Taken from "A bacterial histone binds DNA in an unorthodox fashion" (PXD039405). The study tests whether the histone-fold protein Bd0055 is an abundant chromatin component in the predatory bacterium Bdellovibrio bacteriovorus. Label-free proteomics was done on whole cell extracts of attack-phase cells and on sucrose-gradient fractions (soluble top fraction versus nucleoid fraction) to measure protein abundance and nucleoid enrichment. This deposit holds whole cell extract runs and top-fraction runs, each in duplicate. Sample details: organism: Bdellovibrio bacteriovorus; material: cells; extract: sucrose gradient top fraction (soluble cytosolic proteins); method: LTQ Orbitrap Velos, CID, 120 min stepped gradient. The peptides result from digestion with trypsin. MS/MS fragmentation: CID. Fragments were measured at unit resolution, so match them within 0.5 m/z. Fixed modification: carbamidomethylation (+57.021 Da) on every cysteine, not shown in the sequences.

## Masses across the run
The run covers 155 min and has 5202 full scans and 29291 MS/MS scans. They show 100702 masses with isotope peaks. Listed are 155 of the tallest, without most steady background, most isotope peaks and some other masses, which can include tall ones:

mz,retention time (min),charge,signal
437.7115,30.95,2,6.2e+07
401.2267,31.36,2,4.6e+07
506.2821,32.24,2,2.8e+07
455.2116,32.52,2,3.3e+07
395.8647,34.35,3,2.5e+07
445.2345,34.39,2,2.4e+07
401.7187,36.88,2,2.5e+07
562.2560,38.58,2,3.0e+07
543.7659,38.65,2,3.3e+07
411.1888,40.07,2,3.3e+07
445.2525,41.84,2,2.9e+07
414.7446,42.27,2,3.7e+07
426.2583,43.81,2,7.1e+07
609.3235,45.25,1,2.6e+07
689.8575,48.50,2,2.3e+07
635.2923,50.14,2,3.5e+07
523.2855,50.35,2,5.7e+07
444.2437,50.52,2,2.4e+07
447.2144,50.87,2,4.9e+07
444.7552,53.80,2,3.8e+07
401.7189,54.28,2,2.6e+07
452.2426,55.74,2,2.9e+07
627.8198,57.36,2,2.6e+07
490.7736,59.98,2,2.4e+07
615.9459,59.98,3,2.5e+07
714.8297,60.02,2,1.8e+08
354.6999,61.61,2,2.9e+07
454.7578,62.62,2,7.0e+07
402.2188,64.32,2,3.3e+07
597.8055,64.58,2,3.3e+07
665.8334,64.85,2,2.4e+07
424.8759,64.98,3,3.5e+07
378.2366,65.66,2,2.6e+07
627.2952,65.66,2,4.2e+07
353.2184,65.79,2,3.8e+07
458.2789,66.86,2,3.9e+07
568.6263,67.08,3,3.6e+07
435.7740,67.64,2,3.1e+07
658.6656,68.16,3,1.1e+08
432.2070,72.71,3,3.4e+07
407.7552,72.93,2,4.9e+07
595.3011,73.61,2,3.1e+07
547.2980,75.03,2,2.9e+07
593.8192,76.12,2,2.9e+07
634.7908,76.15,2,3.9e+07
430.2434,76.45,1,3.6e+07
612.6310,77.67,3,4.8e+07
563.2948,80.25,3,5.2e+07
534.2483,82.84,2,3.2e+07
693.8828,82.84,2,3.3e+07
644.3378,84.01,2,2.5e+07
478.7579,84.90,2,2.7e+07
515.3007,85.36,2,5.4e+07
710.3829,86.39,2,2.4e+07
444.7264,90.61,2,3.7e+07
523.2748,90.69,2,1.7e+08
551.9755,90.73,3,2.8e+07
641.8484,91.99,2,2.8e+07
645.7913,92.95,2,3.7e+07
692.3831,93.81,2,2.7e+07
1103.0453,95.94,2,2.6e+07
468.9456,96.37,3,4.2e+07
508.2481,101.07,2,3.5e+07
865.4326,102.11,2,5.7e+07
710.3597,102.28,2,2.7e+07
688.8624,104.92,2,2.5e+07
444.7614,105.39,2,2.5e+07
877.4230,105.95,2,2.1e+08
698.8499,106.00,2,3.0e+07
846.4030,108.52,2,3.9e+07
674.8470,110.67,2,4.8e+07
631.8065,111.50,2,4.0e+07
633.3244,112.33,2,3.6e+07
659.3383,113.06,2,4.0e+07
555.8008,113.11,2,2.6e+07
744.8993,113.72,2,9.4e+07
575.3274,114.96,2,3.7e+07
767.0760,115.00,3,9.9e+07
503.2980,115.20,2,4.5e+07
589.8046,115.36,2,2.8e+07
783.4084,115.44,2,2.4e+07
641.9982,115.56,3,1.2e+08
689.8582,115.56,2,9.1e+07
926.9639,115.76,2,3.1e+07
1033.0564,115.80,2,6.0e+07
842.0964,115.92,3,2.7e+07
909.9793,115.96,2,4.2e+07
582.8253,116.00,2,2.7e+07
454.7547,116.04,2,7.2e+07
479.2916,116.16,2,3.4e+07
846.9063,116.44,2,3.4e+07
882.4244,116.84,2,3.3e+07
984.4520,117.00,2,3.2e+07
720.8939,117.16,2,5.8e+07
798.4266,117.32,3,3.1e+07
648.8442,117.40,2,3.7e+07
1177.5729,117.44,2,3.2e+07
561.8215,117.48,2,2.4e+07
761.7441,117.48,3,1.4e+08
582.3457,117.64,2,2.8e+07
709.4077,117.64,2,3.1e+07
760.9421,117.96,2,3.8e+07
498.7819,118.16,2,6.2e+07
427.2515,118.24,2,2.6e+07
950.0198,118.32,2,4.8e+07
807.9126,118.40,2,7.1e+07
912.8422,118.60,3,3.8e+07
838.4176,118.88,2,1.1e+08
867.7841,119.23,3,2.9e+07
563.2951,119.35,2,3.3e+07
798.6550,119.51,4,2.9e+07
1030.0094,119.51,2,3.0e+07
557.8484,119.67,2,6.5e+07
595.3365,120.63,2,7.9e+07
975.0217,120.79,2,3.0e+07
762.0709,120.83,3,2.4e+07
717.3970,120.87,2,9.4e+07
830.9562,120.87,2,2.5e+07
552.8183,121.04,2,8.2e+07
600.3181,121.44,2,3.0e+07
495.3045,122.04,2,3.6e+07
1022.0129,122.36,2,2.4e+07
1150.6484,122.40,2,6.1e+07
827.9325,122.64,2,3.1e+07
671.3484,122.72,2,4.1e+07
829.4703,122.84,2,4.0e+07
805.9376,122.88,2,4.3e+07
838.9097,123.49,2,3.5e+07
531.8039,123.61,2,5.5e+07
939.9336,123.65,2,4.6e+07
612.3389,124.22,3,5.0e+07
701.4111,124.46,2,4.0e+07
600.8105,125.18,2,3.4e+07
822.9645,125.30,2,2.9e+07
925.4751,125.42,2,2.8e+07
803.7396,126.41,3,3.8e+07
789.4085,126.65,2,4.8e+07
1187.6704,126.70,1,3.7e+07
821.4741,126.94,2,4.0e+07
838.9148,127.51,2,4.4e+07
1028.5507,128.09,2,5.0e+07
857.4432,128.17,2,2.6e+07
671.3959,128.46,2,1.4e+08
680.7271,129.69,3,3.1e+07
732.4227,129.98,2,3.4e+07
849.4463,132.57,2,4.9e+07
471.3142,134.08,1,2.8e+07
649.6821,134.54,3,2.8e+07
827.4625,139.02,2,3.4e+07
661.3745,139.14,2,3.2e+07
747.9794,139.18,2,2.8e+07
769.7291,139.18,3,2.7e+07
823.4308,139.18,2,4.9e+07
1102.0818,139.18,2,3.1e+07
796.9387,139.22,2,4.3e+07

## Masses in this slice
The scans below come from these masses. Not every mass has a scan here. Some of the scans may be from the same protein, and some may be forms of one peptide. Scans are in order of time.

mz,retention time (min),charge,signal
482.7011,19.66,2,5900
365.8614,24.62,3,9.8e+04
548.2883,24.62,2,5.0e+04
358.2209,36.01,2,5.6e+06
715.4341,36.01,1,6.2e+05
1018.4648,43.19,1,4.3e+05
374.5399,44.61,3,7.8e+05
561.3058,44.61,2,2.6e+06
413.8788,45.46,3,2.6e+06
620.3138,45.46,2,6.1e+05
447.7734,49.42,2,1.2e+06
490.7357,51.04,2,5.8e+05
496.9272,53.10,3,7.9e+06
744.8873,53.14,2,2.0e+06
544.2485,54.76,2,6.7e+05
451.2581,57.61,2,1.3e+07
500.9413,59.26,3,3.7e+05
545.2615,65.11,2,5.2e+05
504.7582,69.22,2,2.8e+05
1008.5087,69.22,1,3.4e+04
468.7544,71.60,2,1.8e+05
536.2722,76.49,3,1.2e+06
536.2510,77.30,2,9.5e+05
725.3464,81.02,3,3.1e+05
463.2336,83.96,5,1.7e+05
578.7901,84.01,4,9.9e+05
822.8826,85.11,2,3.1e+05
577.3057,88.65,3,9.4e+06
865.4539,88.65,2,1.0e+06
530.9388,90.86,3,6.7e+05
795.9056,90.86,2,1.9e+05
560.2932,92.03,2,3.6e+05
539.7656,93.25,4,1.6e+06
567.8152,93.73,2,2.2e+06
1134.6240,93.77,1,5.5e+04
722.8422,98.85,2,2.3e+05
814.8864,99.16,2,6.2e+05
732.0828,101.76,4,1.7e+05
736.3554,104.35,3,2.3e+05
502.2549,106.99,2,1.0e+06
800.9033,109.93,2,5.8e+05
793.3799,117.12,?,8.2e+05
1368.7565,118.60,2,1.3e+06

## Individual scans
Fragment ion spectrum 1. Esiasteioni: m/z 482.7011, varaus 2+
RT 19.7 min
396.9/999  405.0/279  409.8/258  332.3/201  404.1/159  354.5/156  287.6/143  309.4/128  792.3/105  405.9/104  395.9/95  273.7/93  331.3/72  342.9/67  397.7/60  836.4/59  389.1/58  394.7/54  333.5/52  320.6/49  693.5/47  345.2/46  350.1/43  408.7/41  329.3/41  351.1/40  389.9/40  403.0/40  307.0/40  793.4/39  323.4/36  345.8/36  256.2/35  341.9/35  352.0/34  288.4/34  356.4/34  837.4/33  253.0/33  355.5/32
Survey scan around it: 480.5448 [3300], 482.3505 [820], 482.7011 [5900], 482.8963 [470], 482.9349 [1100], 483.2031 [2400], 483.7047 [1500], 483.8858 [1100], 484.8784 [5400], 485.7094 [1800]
Assignment: no peptide assigned

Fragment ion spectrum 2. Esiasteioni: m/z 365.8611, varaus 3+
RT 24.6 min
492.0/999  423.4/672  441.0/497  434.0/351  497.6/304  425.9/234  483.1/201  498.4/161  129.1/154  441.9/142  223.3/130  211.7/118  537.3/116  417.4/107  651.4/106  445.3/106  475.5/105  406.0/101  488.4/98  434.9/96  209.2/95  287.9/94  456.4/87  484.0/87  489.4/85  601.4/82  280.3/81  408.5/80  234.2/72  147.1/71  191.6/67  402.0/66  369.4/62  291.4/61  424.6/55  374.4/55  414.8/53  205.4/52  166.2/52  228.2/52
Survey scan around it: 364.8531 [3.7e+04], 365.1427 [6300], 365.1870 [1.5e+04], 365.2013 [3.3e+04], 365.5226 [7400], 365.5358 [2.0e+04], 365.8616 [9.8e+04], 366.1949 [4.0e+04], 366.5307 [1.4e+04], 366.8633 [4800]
Assignment: LHGHNYQVK (99%)
Marked peaks: y1-H2O (129.1); y1 (147.1); b4²⁺ or a2 (223.3); y2-H2O (228.2); b5²⁺ or a3 (280.3); y3 (374.4); y7²⁺ (423.4); b7²⁺ (425.9); b4 (445.3); b8²⁺ (475.5); y8²⁺ (492.0); y4 (537.3); y5 (651.4)

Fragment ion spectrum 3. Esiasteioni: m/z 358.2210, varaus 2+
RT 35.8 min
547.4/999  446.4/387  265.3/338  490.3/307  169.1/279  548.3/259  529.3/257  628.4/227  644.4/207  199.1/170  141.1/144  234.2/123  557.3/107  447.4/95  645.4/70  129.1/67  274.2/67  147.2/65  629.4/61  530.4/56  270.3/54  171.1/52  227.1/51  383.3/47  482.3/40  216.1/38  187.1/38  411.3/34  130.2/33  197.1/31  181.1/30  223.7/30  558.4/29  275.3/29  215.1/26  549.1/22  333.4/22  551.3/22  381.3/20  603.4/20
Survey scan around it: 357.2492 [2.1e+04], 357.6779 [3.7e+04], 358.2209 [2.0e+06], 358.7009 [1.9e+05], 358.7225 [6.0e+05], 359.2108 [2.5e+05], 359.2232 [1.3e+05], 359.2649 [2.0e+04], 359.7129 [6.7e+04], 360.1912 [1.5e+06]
Assignment: APTLVSK (99%)
Marked peaks: y1-H2O (129.1); a2 (141.1); y1 (147.2); b2 (169.1); y2-H2O (216.1); y4²⁺ (223.7); y2 (234.2); y5-H2O²⁺ (265.3); b3 (270.3); y5²⁺ (274.2); y3 (333.4); b4 (383.3); y4 (446.4); y4 iso1 (447.4); b5 (482.3); y5-H2O (529.3); y5 (547.4); y5 iso1 (548.3); b6-H2O (551.3); y6 (644.4); y6 iso1 (645.4)

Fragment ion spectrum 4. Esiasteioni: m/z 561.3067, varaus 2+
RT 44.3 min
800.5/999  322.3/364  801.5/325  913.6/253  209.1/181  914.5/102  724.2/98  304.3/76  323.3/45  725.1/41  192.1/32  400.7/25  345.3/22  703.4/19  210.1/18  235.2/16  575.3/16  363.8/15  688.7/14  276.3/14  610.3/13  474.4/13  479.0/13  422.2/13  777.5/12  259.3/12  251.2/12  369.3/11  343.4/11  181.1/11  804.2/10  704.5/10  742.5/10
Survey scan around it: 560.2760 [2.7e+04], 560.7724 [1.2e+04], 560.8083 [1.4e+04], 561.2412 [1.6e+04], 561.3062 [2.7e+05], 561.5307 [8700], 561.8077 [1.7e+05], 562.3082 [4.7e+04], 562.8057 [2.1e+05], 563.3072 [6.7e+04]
Assignment: AHLPQTEGLR (99%)
Marked peaks: b2-NH3 (192.1); b2 (209.1); b3-H2O (304.3); b3 (322.3); y3 (345.3); y7²⁺ (400.7); y4 (474.4); b7 (777.5); y7 (800.5); y7 iso1 (801.5); y8 (913.6); y8 iso1 (914.5)

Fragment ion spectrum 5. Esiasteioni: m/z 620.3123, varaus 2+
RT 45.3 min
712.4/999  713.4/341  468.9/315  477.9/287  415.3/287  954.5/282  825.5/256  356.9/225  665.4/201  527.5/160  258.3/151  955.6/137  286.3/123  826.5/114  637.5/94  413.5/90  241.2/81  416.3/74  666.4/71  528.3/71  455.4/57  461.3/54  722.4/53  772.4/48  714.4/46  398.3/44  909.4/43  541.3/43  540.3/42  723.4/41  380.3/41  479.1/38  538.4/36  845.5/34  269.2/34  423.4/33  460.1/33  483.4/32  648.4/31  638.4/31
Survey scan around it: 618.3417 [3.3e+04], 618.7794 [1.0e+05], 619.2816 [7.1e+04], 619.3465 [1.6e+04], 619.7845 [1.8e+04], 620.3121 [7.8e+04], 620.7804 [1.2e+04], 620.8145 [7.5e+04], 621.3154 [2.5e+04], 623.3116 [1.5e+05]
Assignment: WVEIHGGGSAAR (99%)
Marked peaks: a2 (258.3); b2-NH3 (269.2); b2 (286.3); y8²⁺ (356.9); b3-NH3 (398.3); y9²⁺ (413.5); b3 (415.3); b3 iso1 (416.3); y5 (461.3); y10-H2O²⁺ (468.9); y10²⁺ (477.9); y11²⁺ (527.5); b4 (528.3); a5 (637.5); b5-NH3 (648.4); b5 (665.4); b5 iso1 (666.4); y8 (712.4); y8 iso1 (713.4); b6 (722.4); y9 (825.5); y9 iso1 (826.5); y10 (954.5); y10 iso1 (955.6)

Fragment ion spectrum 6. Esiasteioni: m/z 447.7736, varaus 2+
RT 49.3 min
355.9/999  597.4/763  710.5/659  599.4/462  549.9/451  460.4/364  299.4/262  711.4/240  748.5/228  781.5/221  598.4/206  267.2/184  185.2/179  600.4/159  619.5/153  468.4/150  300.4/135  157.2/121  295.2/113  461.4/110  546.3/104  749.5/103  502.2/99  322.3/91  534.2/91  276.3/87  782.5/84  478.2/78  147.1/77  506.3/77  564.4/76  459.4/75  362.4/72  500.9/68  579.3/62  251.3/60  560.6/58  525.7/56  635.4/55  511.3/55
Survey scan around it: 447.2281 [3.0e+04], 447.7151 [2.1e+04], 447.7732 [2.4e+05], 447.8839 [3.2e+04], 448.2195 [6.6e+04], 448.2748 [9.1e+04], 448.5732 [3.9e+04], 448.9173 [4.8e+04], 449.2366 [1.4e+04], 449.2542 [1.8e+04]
Assignment: LALHALEK (99%)
Marked peaks: y1 (147.1); a2 (157.2); b2 (185.2); y2 (276.3); y5²⁺ (299.4); y6²⁺ (355.9); y4 (460.4); y4 iso1 (461.4); b5 (506.3); y5-H2O (579.3); y5 (597.4); y5 iso1 (598.4); b6 (619.5); y6 (710.5); y6 iso1 (711.4); b7 (748.5); b7 iso1 (749.5); y7 (781.5); y7 iso1 (782.5)

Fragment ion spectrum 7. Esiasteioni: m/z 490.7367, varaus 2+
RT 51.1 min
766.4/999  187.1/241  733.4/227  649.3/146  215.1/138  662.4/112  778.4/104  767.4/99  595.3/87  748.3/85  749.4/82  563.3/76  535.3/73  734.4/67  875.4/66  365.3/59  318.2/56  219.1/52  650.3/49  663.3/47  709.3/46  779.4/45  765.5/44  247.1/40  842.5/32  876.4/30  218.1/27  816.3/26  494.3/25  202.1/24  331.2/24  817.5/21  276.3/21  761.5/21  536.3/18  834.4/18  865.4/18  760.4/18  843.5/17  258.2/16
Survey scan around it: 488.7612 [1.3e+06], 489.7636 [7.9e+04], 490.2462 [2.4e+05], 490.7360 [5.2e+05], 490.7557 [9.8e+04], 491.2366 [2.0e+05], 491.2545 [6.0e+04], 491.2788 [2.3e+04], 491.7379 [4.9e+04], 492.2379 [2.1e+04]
Assignment: DVGNTAFEK (99%)
Marked peaks: a2 (187.1); b2 (215.1); y2 (276.3); y4 (494.3); y5 (595.3); y6 (709.3); y7-H2O (748.3); y7 (766.4); y7 iso1 (767.4); b8-H2O (816.3); b8 (834.4)

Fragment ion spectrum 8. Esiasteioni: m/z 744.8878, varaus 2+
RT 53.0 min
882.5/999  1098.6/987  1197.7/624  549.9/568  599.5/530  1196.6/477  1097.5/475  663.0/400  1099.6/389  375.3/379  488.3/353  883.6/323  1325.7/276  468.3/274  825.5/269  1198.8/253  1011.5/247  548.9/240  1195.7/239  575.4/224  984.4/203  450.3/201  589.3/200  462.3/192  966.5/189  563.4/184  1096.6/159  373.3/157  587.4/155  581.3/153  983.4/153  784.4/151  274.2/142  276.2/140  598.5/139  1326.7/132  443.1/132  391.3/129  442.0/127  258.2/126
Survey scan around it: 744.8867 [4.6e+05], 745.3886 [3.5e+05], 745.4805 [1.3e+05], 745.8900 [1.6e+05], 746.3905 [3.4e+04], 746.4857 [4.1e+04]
Assignment: QYVSEGHTVIVEK (99%)
Marked peaks: y2-H2O (258.2); b2-H2O (274.2); y2 (276.2); b3-H2O (373.3); y3 (375.3); b3 (391.3); y8²⁺ (442.0); a4 (450.3); y4 (488.3); y10²⁺ (549.9); y5 (587.4); b5-H2O (589.3); y11²⁺ (599.5); b7-NH3 (784.4); y7 (825.5); y8 (882.5); y8 iso1 (883.6); b9-H2O (983.4); b9-NH3 (984.4); y9 (1011.5); b10-H2O (1096.6); b10-NH3 (1097.5); y10 (1098.6); y10 iso1 (1099.6); b11-H2O (1195.7); b11-NH3 (1196.6); y11 (1197.7); y11 iso1 (1198.8); b12-NH3 (1325.7); b12-NH3 iso1 (1326.7)

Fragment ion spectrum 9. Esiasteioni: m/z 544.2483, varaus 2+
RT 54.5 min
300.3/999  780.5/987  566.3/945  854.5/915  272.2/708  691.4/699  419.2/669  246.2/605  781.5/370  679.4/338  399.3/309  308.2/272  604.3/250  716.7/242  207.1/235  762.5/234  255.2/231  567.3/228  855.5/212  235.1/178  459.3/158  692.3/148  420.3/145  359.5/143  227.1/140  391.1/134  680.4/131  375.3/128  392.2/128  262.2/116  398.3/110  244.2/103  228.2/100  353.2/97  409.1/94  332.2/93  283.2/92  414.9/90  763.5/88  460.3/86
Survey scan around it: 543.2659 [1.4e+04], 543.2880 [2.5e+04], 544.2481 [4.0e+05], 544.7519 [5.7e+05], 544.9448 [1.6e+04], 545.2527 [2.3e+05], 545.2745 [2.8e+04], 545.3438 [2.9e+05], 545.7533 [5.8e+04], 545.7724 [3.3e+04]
Assignment: CM(ox)TLFSNAK (99%)
Marked peaks: b2 (308.2); y3 (332.2); b3-H2O (391.1); b3 (409.1); y4 (419.2); y4 iso1 (420.3); y5 (566.3); y5 iso1 (567.3); y6 (679.4); y6 iso1 (680.4); y7-H2O (762.5); y7-H2O iso1 (763.5); y7 (780.5); y7 iso1 (781.5)

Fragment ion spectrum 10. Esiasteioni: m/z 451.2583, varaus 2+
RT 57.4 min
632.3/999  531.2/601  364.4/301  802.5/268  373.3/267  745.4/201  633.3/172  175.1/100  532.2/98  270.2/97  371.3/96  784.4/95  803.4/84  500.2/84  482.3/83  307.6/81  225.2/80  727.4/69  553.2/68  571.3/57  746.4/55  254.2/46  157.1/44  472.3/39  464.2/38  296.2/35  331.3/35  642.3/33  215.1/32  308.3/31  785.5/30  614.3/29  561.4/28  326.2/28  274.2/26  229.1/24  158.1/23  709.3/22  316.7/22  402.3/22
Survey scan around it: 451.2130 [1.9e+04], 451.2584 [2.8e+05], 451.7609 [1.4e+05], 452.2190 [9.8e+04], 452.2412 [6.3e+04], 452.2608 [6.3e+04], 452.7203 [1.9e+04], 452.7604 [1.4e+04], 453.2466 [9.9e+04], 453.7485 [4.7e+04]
Assignment: VGLTEAGVR (50%); else VGITEAGVR (50%)
These differ only by I and L, which have the same mass.
Marked peaks for the first candidate: y1 (175.1); b3 (270.2); y2 (274.2); y6-H2O²⁺ (307.6); y6²⁺ (316.7); y3 (331.3); y7-H2O²⁺ (364.4); b4 (371.3); y7²⁺ (373.3); y4 (402.3); a5 (472.3); b5-H2O (482.3); b5 (500.2); y5 (531.2); y5 iso1 (532.2); b6 (571.3); y6-H2O (614.3); y6 (632.3); y6 iso1 (633.3); b8-H2O (709.3); y7 (745.4); y7 iso1 (746.4); y8-H2O (784.4); y8 (802.5); y8 iso1 (803.4)

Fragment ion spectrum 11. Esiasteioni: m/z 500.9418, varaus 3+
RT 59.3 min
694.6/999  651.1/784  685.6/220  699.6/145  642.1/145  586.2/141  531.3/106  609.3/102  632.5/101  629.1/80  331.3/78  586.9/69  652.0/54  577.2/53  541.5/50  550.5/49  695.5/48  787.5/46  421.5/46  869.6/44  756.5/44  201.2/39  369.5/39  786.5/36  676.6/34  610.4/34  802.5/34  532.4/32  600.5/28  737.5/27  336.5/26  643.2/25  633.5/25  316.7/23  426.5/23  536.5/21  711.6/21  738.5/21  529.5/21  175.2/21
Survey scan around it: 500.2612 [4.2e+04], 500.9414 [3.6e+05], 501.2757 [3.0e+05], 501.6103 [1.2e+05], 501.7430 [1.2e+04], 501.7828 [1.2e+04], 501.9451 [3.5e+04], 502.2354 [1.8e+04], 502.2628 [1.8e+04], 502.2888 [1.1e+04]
Assignment: ISENRVGLTEAGVR (50%); else ISENRVGITEAGVR (50%)
These differ only by I and L, which have the same mass.
Marked peaks for the first candidate: y1 (175.2); b2 (201.2); y6²⁺ (316.7); y3 (331.3); y10²⁺ (529.5); y5 (531.3); y5 iso1 (532.4); b10²⁺ (550.5); b11²⁺ or y11²⁺ (586.2); b5 (600.5); y6 (632.5); y6 iso1 (633.5); y12-H2O²⁺ (642.1); y12²⁺ (651.1); y13-H2O²⁺ (685.6); y13²⁺ (694.6); b6 (699.6); b7 (756.5); y8 (802.5); b8 (869.6)

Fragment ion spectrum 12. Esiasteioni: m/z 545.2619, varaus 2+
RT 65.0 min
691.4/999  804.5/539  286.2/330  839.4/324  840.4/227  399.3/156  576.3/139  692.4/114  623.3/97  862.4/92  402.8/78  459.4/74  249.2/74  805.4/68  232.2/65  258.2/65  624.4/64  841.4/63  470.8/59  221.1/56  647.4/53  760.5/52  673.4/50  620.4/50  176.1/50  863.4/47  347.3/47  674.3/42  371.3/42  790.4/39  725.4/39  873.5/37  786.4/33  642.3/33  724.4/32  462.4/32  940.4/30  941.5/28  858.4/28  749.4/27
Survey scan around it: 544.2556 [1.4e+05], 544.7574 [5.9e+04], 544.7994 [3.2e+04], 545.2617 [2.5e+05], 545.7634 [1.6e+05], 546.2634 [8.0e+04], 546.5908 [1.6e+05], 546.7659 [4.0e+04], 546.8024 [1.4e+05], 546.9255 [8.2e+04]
Assignment: DGLIDQTDGR (99%)
Marked peaks: y2 (232.2); a3 (258.2); b3 (286.2); y3 (347.3); a4 (371.3); b4 (399.3); y7²⁺ (402.8); y8²⁺ (459.4); y5 (576.3); b6 (642.3); y6-H2O (673.4); y6 (691.4); y6 iso1 (692.4); b7-H2O (725.4); y7-H2O (786.4); y7 (804.5); y7 iso1 (805.4); b8 (858.4)

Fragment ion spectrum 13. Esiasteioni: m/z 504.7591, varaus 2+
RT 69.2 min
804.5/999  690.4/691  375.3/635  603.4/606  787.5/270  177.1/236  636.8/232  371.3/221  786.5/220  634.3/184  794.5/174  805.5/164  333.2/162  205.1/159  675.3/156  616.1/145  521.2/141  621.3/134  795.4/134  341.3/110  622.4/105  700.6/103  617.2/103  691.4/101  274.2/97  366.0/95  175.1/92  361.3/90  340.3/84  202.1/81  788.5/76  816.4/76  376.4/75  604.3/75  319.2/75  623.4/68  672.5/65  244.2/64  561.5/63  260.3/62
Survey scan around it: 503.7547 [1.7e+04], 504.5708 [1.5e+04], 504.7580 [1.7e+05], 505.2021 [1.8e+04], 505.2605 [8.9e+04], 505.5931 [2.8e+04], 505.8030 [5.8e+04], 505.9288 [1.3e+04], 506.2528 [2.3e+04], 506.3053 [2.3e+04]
Assignment: GFNSDITVR (99%)
Marked peaks: y1 (175.1); a2 (177.1); b2 (205.1); y2 (274.2); b3 (319.2); y3 (375.3); y3 iso1 (376.4); b5 (521.2); y5 (603.4); y5 iso1 (604.3); b6 (634.3); y6-H2O (672.5); y6 (690.4); y6 iso1 (691.4); y7-H2O (786.5); y7-NH3 (787.5); y7-NH3 iso1 (788.5); y7 (804.5); y7 iso1 (805.5); b8-H2O (816.4)

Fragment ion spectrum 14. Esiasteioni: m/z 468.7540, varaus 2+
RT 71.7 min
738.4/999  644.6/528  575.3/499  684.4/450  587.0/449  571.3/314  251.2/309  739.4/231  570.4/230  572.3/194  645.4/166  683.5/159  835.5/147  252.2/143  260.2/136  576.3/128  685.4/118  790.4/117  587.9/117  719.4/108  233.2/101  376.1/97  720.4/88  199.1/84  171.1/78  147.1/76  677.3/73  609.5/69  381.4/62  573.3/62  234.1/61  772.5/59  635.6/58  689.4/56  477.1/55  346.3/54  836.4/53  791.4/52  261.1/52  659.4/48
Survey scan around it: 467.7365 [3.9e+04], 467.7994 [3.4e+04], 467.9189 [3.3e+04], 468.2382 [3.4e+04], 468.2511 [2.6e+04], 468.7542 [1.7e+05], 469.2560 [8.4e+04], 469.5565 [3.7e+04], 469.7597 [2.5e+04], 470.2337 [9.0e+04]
Assignment: TPYDTVLK (95%)
Marked peaks: y1 (147.1); a2 (171.1); b2 (199.1); y2 (260.2); b4 (477.1); y5 (575.3); y5 iso1 (576.3); b6-H2O (659.4); b6 (677.3); y6 (738.4); y6 iso1 (739.4); b7-H2O (772.5); b7 (790.4); b7 iso1 (791.4); y7 (835.5); y7 iso1 (836.4)

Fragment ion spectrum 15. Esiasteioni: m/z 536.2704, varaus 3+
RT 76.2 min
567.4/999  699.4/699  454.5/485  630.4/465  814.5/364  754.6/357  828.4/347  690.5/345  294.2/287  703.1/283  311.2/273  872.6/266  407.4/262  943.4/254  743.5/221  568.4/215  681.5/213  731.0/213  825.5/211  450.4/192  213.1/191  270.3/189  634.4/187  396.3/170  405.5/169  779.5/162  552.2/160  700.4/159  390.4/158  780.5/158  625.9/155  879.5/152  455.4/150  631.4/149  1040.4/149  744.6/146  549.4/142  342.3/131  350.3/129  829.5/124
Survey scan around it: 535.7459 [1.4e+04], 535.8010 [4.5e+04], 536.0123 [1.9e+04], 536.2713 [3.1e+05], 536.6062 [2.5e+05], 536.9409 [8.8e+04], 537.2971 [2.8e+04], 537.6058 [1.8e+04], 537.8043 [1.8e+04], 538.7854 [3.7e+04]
Assignment: VKEPLPDEYELM(ox)K (99%)
Marked peaks: y2 (294.2); y5²⁺ (350.3); b7²⁺ (390.4); y3 (407.4); b8²⁺ or b4 (454.5); b5-H2O (549.4); b5 (567.4); b5 iso1 (568.4); y10²⁺ (625.9); y11-H2O²⁺ (681.5); y11²⁺ (690.5); y5 (699.4); y5 iso1 (700.4); b12²⁺ (731.0); y12²⁺ (754.6); b7 (779.5); y6 (828.4); y6 iso1 (829.5); y7 (943.4); y8 (1040.4)

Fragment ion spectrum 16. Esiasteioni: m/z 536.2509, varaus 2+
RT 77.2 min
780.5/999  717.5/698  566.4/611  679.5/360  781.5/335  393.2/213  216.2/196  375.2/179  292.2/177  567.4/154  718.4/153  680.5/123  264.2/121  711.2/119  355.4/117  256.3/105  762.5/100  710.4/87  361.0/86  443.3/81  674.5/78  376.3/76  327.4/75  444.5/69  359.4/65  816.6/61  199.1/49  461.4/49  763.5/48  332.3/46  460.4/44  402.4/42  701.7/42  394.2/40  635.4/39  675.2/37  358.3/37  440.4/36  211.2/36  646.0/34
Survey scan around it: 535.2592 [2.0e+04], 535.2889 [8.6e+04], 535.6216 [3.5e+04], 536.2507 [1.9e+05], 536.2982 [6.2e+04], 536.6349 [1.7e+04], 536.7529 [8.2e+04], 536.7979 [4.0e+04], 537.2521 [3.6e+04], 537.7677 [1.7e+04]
Compared with scan 9, the neutral mass is about 15.99 Da lighter. Shared peaks include that scan's y3, y5, y6 and y7. Moved by the same mass: that scan's b2 to 292.2, b3 to 393.2.
Assignment: CMTLFSNAK (99%)
Marked peaks: a2 (264.2); b2 (292.2); y3 (332.3); b3-H2O (375.2); b3 (393.2); b3 iso1 (394.2); y4-NH3 (402.4); y5 (566.4); y5 iso1 (567.4); b5-H2O (635.4); y6 (679.5); y6 iso1 (680.5); y7-H2O (762.5); y7 (780.5); y7 iso1 (781.5)

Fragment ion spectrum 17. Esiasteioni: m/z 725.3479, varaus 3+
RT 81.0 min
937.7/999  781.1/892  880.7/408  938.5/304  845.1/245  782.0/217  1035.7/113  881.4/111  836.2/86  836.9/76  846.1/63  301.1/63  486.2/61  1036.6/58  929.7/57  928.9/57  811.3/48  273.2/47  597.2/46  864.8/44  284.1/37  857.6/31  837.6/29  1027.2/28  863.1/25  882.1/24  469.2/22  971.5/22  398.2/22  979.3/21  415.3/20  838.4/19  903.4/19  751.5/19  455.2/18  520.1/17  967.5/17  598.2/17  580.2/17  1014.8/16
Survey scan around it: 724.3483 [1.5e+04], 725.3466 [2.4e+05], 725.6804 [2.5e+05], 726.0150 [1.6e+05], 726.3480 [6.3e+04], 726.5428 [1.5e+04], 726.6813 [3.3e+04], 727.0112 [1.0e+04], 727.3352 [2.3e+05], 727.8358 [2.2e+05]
Assignment: NWNAQPVFGGAEAEPSRSEK (90%)
Marked peaks: a2 (273.2); b2-NH3 (284.1); b2 (301.1); b3-NH3 (398.2); b4-NH3 (469.2); b4 (486.2); b5-NH3 (597.2); b5-NH3 iso1 (598.2); y15²⁺ (781.1); y16-H2O²⁺ or y16-NH3²⁺ (836.2); y16²⁺ (845.1); y17²⁺ (880.7); y18²⁺ (937.7)

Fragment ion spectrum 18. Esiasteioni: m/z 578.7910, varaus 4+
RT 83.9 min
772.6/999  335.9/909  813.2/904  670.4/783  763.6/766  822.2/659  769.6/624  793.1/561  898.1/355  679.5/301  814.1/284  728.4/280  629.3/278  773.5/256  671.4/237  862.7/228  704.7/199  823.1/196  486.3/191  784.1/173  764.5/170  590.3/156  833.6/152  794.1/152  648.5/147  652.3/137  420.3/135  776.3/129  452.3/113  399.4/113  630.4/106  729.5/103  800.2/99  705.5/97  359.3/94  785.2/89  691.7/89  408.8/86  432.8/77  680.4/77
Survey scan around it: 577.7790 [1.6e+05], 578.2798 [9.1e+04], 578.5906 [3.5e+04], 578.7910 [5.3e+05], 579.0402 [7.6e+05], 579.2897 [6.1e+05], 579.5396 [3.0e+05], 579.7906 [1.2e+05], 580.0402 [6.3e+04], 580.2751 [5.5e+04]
Assignment: RLTEEVPGFHFETVPSSSHR (90%)
Marked peaks: y6²⁺ (335.9); y3 (399.4); y4 (486.3); b5 (629.3); b5 iso1 (630.4); y6-H2O (652.3); y6 (670.4); y6 iso1 (671.4); b6 (728.4); b6 iso1 (729.5); b13-H2O²⁺ (763.6); y7 (769.6); b13²⁺ (772.6); y14-H2O²⁺ (784.1); y14²⁺ (793.1); b14-H2O²⁺ (813.2); b14²⁺ (822.2); y15-H2O²⁺ (833.6)

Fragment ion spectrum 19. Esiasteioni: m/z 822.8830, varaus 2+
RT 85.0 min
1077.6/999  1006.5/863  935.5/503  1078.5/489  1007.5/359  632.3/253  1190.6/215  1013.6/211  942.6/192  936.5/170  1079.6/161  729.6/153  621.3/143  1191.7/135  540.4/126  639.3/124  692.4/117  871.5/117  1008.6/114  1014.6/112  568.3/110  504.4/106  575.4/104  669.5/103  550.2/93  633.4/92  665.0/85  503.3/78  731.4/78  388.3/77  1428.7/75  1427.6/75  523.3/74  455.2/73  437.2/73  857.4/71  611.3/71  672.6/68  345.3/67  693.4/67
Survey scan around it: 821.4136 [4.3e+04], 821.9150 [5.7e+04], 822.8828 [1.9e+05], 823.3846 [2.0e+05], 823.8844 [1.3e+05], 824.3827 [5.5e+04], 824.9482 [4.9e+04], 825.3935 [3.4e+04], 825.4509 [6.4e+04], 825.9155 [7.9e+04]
Assignment: YGSM(ox)IAAM(ox)GVEDAVAK (50%); else YGSM(ox)LAAM(ox)GVEDAVAK (50%)
These differ only by I and L, which have the same mass.
Marked peaks for the first candidate: y4 (388.3); b4-H2O (437.2); b4 (455.2); y5 (503.3); a5 (540.4); b5-H2O (550.2); b5 (568.3); a6 (611.3); b6-H2O (621.3); y6 (632.3); y6 iso1 (633.4); b6 (639.3); y13²⁺ (669.5); b7-H2O (692.4); y7 (731.4); b8 (857.4); y9 (935.5); y9 iso1 (936.5); y10 (1006.5); y10 iso1 (1007.5); b10 (1013.6); b10 iso1 (1014.6); y11 (1077.6); y11 iso1 (1078.5); y12 (1190.6); y12 iso1 (1191.7); b14 (1427.6); b14 iso1 (1428.7)

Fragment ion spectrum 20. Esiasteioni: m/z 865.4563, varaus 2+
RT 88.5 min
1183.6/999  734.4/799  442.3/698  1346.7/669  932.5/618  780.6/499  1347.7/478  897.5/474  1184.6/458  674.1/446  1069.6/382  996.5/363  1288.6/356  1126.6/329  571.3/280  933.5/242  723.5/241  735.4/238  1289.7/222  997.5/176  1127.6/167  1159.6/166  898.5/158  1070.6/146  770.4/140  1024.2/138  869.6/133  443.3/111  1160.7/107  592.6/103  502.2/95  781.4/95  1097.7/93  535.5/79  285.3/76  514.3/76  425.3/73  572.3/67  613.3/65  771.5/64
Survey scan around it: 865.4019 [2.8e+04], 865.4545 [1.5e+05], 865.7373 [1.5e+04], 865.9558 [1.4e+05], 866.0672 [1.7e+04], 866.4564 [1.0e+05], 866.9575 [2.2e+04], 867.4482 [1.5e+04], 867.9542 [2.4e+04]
Assignment: GLNVYGGHVVYEPVAR (99%)
Marked peaks: b3 (285.3); y4-NH3 (425.3); y4 (442.3); y4 iso1 (443.3); y9²⁺ (535.5); y5 (571.3); y5 iso1 (572.3); y11²⁺ (592.6); y12²⁺ (674.1); y13²⁺ (723.5); y6 (734.4); y6 iso1 (735.4); a8 (770.4); y14²⁺ (780.6); a9 (869.6); b9 (897.5); b9 iso1 (898.5); y8 (932.5); y8 iso1 (933.5); b10 (996.5); b10 iso1 (997.5); y9 (1069.6); y9 iso1 (1070.6); y10 (1126.6); y10 iso1 (1127.6); b11 (1159.6); b11 iso1 (1160.7); y11 (1183.6); y11 iso1 (1184.6); b12 (1288.6); b12 iso1 (1289.7); y12 (1346.7); y12 iso1 (1347.7)

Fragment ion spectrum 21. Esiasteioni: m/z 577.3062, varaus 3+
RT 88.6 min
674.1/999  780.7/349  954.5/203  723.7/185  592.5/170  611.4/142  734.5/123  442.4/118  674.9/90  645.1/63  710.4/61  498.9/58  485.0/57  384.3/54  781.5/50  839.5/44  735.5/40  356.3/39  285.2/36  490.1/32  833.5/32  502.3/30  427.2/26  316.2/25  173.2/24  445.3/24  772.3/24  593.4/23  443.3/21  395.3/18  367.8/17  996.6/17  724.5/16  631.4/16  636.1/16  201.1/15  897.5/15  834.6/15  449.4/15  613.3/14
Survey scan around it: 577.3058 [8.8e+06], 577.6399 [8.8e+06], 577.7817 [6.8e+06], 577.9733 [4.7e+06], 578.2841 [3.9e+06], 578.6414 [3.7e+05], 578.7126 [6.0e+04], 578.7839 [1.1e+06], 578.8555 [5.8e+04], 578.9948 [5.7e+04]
The same neutral mass as scan 20, at another charge and at about the same time. Shared peaks include that scan's b9, b10, y4, y6, y11²⁺, y12²⁺, y13²⁺ and y14²⁺.
Assignment: GLNVYGGHVVYEPVAR (99%)
Marked peaks: y3²⁺ (173.2); b3 (285.2); a4 (356.3); b4 (384.3); y4 (442.4); y4 iso1 (443.3); b10²⁺ (498.9); y11²⁺ (592.5); b12²⁺ (645.1); y12²⁺ (674.1); y13²⁺ (723.7); y6 (734.5); y6 iso1 (735.5); y14²⁺ (780.7); y7 (833.5); y7 iso1 (834.6); b9 (897.5); b10 (996.6)

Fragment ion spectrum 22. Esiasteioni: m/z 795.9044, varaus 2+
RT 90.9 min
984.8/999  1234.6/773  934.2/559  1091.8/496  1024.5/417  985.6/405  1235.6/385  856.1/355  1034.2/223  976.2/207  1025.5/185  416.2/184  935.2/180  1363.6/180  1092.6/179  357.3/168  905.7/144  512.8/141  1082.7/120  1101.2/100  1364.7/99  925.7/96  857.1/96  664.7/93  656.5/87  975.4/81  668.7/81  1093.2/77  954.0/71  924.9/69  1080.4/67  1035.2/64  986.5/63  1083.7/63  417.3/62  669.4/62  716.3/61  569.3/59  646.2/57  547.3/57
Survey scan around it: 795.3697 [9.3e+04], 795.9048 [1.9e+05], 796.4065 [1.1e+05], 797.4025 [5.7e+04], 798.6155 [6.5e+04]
Assignment: VKEPLPDEYELMK (90%)
Marked peaks: b3 (357.3); y8²⁺ (512.8); y9²⁺ (569.3); b6 (664.7); y8 (1024.5); y8 iso1 (1025.5); y10 (1234.6); y10 iso1 (1235.6); y11 (1363.6); y11 iso1 (1364.7)

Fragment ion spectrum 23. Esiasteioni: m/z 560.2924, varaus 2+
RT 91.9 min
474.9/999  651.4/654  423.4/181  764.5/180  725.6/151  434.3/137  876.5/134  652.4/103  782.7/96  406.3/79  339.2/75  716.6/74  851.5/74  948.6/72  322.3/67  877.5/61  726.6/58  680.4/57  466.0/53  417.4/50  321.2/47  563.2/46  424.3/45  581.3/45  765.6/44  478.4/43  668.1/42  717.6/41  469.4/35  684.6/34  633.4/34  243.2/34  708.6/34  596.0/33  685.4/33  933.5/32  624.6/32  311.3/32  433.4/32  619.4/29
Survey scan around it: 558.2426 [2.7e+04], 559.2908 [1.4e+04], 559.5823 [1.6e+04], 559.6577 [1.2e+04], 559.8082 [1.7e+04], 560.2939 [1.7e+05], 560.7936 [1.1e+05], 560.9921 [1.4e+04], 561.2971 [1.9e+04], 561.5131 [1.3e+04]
Assignment: NGPSLEVTFR (99%)
Marked peaks: y2 (322.3); b4-NH3 (339.2); y3-NH3 (406.3); y3 (423.4); y3 iso1 (424.3); b5 (469.4); y8²⁺ (474.9); b6-NH3 (581.3); y5-H2O (633.4); y5 (651.4); y5 iso1 (652.4); b7-NH3 (680.4); y6 (764.5); y6 iso1 (765.6); y7 (851.5); y8 (948.6)

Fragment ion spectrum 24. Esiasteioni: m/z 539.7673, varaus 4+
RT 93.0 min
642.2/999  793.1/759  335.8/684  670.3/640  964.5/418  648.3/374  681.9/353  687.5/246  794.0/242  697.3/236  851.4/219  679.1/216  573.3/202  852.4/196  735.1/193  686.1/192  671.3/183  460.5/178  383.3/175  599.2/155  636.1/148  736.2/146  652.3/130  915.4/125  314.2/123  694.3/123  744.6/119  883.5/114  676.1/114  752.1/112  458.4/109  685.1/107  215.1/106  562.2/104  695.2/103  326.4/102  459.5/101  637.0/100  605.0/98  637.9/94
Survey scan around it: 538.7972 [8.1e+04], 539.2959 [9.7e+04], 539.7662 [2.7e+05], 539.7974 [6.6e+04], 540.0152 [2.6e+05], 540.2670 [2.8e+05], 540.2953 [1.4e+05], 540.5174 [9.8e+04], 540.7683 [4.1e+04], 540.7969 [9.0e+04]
Compared with scan 18, this peptide measures about 156.09 Da lighter. Recurring here: that scan's y6, y6²⁺ and y14²⁺. Shifted by that mass, divided by the ion's charge: that scan's b13²⁺ to 694.3 (b12²⁺ here).
Assignment: LTEEVPGFHFETVPSSSHR (99%)
Marked peaks: b2 (215.1); y6²⁺ (335.8); y15³⁺ (562.2); y5 (573.3); y11²⁺ (642.2); y17³⁺ (648.3); y6 (670.3); y6 iso1 (671.3); y18³⁺ (681.9); b12²⁺ (694.3); y13²⁺ (744.6); y14²⁺ (793.1)

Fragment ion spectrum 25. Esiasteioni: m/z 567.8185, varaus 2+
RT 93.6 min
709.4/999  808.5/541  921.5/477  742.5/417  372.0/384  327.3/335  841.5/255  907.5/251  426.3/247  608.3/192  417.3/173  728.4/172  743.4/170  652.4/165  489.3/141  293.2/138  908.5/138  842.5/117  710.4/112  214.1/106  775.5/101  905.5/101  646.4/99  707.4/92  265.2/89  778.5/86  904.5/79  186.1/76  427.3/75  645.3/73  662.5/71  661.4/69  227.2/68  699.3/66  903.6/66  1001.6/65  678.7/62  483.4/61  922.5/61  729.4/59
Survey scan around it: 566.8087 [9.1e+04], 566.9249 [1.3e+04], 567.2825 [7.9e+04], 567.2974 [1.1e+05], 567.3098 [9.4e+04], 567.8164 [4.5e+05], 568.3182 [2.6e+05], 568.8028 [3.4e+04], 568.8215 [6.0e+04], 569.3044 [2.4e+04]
Assignment: NVLVGYSLGGR (99%)
Marked peaks: a2 (186.1); b2 (214.1); b3 (327.3); b4 (426.3); b4 iso1 (427.3); b5 (483.4); y5 (489.3); b6 (646.4); y6 (652.4); y7 (709.4); y7 iso1 (710.4); y8 (808.5); y9-NH3 (904.5); y9 (921.5); y9 iso1 (922.5)

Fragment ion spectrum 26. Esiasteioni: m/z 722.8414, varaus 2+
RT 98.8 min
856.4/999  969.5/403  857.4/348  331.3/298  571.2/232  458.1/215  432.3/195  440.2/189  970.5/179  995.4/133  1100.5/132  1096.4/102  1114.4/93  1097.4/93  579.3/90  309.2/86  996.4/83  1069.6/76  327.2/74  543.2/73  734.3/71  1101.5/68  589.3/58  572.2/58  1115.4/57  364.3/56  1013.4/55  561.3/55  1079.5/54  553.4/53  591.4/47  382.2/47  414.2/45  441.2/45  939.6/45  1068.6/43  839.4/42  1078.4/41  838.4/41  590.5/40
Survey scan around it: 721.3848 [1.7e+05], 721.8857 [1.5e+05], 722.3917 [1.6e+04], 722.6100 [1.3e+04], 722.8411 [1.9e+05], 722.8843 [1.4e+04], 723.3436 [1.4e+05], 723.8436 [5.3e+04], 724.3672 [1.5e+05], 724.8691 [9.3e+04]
Assignment: EGGTMIYNFTPSK (99%)
Marked peaks: b4-H2O (327.2); y3 (331.3); y4-H2O (414.2); y4 (432.3); b5-H2O (458.1); b6-H2O (571.2); y5 (579.3); b6 (589.3); b7-H2O (734.3); y7-NH3 (839.4); y7 (856.4); y7 iso1 (857.4); y8 (969.5); y8 iso1 (970.5); b9-H2O (995.4); b9 (1013.4); b10-H2O (1096.4); y9 (1100.5); y9 iso1 (1101.5); b10 (1114.4); b10 iso1 (1115.4)

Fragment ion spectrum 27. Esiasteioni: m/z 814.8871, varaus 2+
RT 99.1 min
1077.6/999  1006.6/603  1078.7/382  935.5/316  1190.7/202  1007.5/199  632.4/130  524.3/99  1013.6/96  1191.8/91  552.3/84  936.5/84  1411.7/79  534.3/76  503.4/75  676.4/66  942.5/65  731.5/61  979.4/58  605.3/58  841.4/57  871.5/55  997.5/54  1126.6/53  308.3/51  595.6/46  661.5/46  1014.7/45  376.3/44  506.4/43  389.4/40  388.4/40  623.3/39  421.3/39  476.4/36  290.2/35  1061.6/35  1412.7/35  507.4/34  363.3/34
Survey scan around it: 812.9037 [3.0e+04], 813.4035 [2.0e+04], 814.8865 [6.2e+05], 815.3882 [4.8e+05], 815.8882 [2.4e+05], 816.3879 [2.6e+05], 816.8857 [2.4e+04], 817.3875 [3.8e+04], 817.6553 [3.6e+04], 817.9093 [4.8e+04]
Assignment: YGSMIAAM(ox)GVEDAVAK (50%); else YGSMLAAM(ox)GVEDAVAK (50%)
These differ only by I and L, which have the same mass.
Marked peaks for the first candidate: b3-H2O (290.2); b3 (308.3); y4 (388.4); b4-H2O (421.3); y5 (503.4); a5 (524.3); b5-H2O (534.3); b5 (552.3); b6-H2O (605.3); b6 (623.3); y6 (632.4); y13²⁺ (661.5); b7-H2O (676.4); y7 (731.5); b8 (841.4); y9 (935.5); y9 iso1 (936.5); b10-H2O (979.4); b10 (997.5); y10 (1006.6); y10 iso1 (1007.5); y11 (1077.6); y11 iso1 (1078.7); b11 (1126.6); y12 (1190.7); y12 iso1 (1191.8); b14 (1411.7); b14 iso1 (1412.7)

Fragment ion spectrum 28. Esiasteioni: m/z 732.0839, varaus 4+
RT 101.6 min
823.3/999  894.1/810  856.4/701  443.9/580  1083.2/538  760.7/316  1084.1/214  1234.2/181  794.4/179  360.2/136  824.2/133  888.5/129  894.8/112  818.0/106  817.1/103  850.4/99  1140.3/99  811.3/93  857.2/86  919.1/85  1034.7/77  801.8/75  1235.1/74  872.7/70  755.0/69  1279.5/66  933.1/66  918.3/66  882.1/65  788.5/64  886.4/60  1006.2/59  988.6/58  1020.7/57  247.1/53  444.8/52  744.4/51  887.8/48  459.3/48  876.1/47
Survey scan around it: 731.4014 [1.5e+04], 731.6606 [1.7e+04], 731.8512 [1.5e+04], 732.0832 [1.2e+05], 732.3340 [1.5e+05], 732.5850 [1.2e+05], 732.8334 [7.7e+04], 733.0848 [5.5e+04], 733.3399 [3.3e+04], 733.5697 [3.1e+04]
Assignment: VM(ox)LVSTNPGFNDM(ox)HDSFDPISEERR (99%)
Marked peaks: b2 (247.1); b3 (360.2); y7²⁺ (443.9); b4 (459.3); y19³⁺ (760.7); b14²⁺ (788.5); y20³⁺ (794.4); y13²⁺ (818.0); y21³⁺ (823.3); y22-H2O³⁺ or y22-NH3³⁺ (850.4); y22³⁺ (856.4); y7 (886.4); y23³⁺ (894.1); y16²⁺ (1006.2); b18²⁺ (1020.7); y18²⁺ (1083.2); y19²⁺ (1140.3); y21²⁺ (1234.2)

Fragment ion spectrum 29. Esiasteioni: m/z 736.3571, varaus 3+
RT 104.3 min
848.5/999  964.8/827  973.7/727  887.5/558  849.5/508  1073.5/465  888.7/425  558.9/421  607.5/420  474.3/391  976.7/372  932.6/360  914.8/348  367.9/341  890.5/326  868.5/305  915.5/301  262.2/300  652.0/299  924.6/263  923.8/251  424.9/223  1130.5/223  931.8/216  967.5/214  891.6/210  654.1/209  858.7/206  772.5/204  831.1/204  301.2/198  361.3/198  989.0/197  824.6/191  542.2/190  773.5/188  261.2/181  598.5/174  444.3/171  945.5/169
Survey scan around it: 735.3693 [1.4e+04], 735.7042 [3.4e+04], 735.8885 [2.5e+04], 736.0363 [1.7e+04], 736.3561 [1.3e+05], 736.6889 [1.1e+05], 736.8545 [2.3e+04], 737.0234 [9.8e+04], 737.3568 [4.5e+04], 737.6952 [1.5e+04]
Assignment: YHIQTEDWGTQNPYLVSR (99%)
Marked peaks: y2 (262.2); b2 (301.2); y3 (361.3); y6²⁺ (367.9); y7²⁺ (424.9); b7²⁺ (444.3); y4 (474.3); b4 (542.2); b10-H2O²⁺ (607.5); y11-H2O²⁺ (652.0); b6 (772.5); y14-H2O²⁺ (824.6); y7 (848.5); y7 iso1 (849.5); b14-H2O²⁺ (858.7); b7 (887.5); b15²⁺ (923.8); b16²⁺ (973.7); y8 (976.7); b8 (1073.5); b9 (1130.5)

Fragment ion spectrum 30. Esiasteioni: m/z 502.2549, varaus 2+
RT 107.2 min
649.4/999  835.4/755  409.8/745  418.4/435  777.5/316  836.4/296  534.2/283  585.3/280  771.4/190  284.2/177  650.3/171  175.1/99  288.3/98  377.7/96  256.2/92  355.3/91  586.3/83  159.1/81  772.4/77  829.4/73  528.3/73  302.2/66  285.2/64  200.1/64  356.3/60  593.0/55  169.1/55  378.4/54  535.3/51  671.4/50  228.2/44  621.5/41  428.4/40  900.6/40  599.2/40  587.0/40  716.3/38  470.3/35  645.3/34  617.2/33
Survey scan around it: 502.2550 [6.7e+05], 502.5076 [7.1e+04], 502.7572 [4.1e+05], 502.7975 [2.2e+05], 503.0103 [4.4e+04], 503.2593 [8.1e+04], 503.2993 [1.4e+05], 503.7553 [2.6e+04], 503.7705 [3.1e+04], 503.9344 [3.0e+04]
Assignment: APWDM(ox)VLR (99%)
Marked peaks: immonium W (159.1); b2 (169.1); y1 (175.1); y2 (288.3); b3 (355.3); y6²⁺ (418.4); b4 (470.3); y4 (534.2); y4 iso1 (535.3); b5-H2O (599.2); b5 (617.2); y5 (649.4); y5 iso1 (650.3); b6 (716.3); b7 (829.4); y6 (835.4); y6 iso1 (836.4)

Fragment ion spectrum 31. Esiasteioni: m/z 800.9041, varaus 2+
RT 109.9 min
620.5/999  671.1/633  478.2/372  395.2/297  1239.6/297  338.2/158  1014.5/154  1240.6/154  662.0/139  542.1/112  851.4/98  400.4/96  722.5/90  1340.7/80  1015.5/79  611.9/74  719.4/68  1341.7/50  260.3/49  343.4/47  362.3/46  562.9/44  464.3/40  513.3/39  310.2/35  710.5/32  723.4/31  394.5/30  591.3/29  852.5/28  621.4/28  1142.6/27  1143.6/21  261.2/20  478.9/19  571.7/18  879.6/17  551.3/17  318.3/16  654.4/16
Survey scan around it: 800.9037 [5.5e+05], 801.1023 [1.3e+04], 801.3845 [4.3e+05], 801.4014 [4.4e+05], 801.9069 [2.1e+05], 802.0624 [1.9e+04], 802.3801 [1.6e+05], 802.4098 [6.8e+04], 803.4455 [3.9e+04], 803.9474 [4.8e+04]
Assignment: FITPQYEGNSGFLK (99%)
Marked peaks: y2 (260.3); b2 (261.2); b3 (362.3); y4 (464.3); y5 (551.3); y10-H2O²⁺ (562.9); y11²⁺ (620.5); y12-H2O²⁺ (662.0); y12²⁺ (671.1); y7 (722.5); y7 iso1 (723.4); y8 (851.4); y8 iso1 (852.5); b7 (879.6); y9 (1014.5); y9 iso1 (1015.5); y10 (1142.6); y10 iso1 (1143.6); y11 (1239.6); y11 iso1 (1240.6); y12 (1340.7); b12 (1341.7)

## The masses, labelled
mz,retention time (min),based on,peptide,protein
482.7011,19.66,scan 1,no label,-
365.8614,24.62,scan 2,LHGHNYQVK,"6-carboxy-5,6,7,8-tetrahydropterin synthase (Q6MLZ0)"
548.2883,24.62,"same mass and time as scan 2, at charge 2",LHGHNYQVK,"6-carboxy-5,6,7,8-tetrahydropterin synthase (Q6MLZ0)"
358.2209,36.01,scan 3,APTLVSK,alaDH
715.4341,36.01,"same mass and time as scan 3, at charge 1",APTLVSK,alaDH
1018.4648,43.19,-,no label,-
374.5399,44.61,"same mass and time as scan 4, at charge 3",AHLPQTEGLR,Predicted hydrolase or acyltransferase (Q6MHQ7)
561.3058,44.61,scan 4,AHLPQTEGLR,Predicted hydrolase or acyltransferase (Q6MHQ7)
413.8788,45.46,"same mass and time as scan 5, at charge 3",WVEIHGGGSAAR,Predicted hydrolase or acyltransferase (Q6MHQ7)
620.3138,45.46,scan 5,WVEIHGGGSAAR,Predicted hydrolase or acyltransferase (Q6MHQ7)
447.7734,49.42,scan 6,LALHALEK,Predicted hydrolase or acyltransferase (Q6MHQ7)
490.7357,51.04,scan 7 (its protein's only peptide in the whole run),DVGNTAFEK,PorV/PorQ family protein (Q6MIL4) (rests on one peptide)
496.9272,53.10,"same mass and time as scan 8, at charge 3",QYVSEGHTVIVEK,alaDH
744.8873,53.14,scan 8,QYVSEGHTVIVEK,alaDH
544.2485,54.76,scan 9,CM(ox)TLFSNAK,alaDH
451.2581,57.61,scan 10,VGLTEAGVR (I or L uncertain),alaDH
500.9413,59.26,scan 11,ISENRVGLTEAGVR (I or L uncertain),alaDH
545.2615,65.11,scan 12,DGLIDQTDGR,Transcriptional regulatory protein (Q6MK24)
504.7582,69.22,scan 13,GFNSDITVR,Uncharacterized protein (Q6MRC4)
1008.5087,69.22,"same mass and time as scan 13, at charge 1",GFNSDITVR,Uncharacterized protein (Q6MRC4)
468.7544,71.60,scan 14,TPYDTVLK,Uncharacterized protein (Q6MRC4)
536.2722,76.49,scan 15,VKEPLPDEYELM(ox)K,alaDH
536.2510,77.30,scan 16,CMTLFSNAK,alaDH
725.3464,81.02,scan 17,NWNAQPVFGGAEAEPSRSEK,Predicted hydrolase or acyltransferase (Q6MHQ7)
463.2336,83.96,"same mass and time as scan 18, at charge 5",RLTEEVPGFHFETVPSSSHR,Predicted hydrolase or acyltransferase (Q6MHQ7)
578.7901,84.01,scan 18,RLTEEVPGFHFETVPSSSHR,Predicted hydrolase or acyltransferase (Q6MHQ7)
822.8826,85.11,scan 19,YGSM(ox)IAAM(ox)GVEDAVAK (I or L uncertain),alaDH
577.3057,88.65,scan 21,GLNVYGGHVVYEPVAR,alaDH
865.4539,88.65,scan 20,GLNVYGGHVVYEPVAR,alaDH
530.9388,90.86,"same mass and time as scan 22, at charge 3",VKEPLPDEYELMK,alaDH
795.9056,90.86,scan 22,VKEPLPDEYELMK,alaDH
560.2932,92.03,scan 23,NGPSLEVTFR,"6-carboxy-5,6,7,8-tetrahydropterin synthase (Q6MLZ0)"
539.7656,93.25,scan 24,LTEEVPGFHFETVPSSSHR,Predicted hydrolase or acyltransferase (Q6MHQ7)
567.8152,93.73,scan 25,NVLVGYSLGGR,Predicted hydrolase or acyltransferase (Q6MHQ7)
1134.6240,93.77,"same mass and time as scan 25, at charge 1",NVLVGYSLGGR,Predicted hydrolase or acyltransferase (Q6MHQ7)
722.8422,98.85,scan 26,EGGTMIYNFTPSK,Secreted protein (Q6MHH2)
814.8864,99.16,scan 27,YGSMIAAM(ox)GVEDAVAK (I or L uncertain),alaDH
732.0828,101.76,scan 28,VM(ox)LVSTNPGFNDM(ox)HDSFDPISEERR,Predicted hydrolase or acyltransferase (Q6MHQ7)
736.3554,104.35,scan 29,YHIQTEDWGTQNPYLVSR,Uncharacterized protein (Q6MRC4)
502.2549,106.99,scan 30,APWDM(ox)VLR,Predicted hydrolase or acyltransferase (Q6MHQ7)
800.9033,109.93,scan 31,FITPQYEGNSGFLK,Secreted protein (Q6MHH2)
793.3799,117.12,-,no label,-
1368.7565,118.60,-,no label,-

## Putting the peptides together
- Scans 2 and 23: 2 peptides of 6-carboxy-5,6,7,8-tetrahydropterin synthase (Bd1864, Q6MLZ0). These scans cover residues 26-34 and 86-95 of its 159 residues.
- Scans 3, 8, 9, 10, 11, 15, 16, 19, 20, 21, 22 and 27: 8 peptides of Alanine dehydrogenase (alaDH, Q6MKC3). These scans cover residues 11-37, 74-86, 215-223, 246-252, 320-335 and 342-357 of its 368 residues.
- Scans 4, 5, 6, 17, 18, 24, 25, 28 and 30: 9 peptides of Predicted hydrolase or acyltransferase (Bd3483, Q6MHQ7). These scans cover residues 21-30, 58-88, 96-120, 136-163 and 213-232 of its 253 residues.
- Scans 13, 14 and 29: 3 peptides of Uncharacterized protein (Bd0164, Q6MRC4). These scans cover residues 6-14, 18-35 and 48-55 of its 86 residues.
- Scans 26 and 31: 2 peptides of Secreted protein (Bd3572, Q6MHH2). These scans cover residues 47-60 and 364-376 of its 381 residues.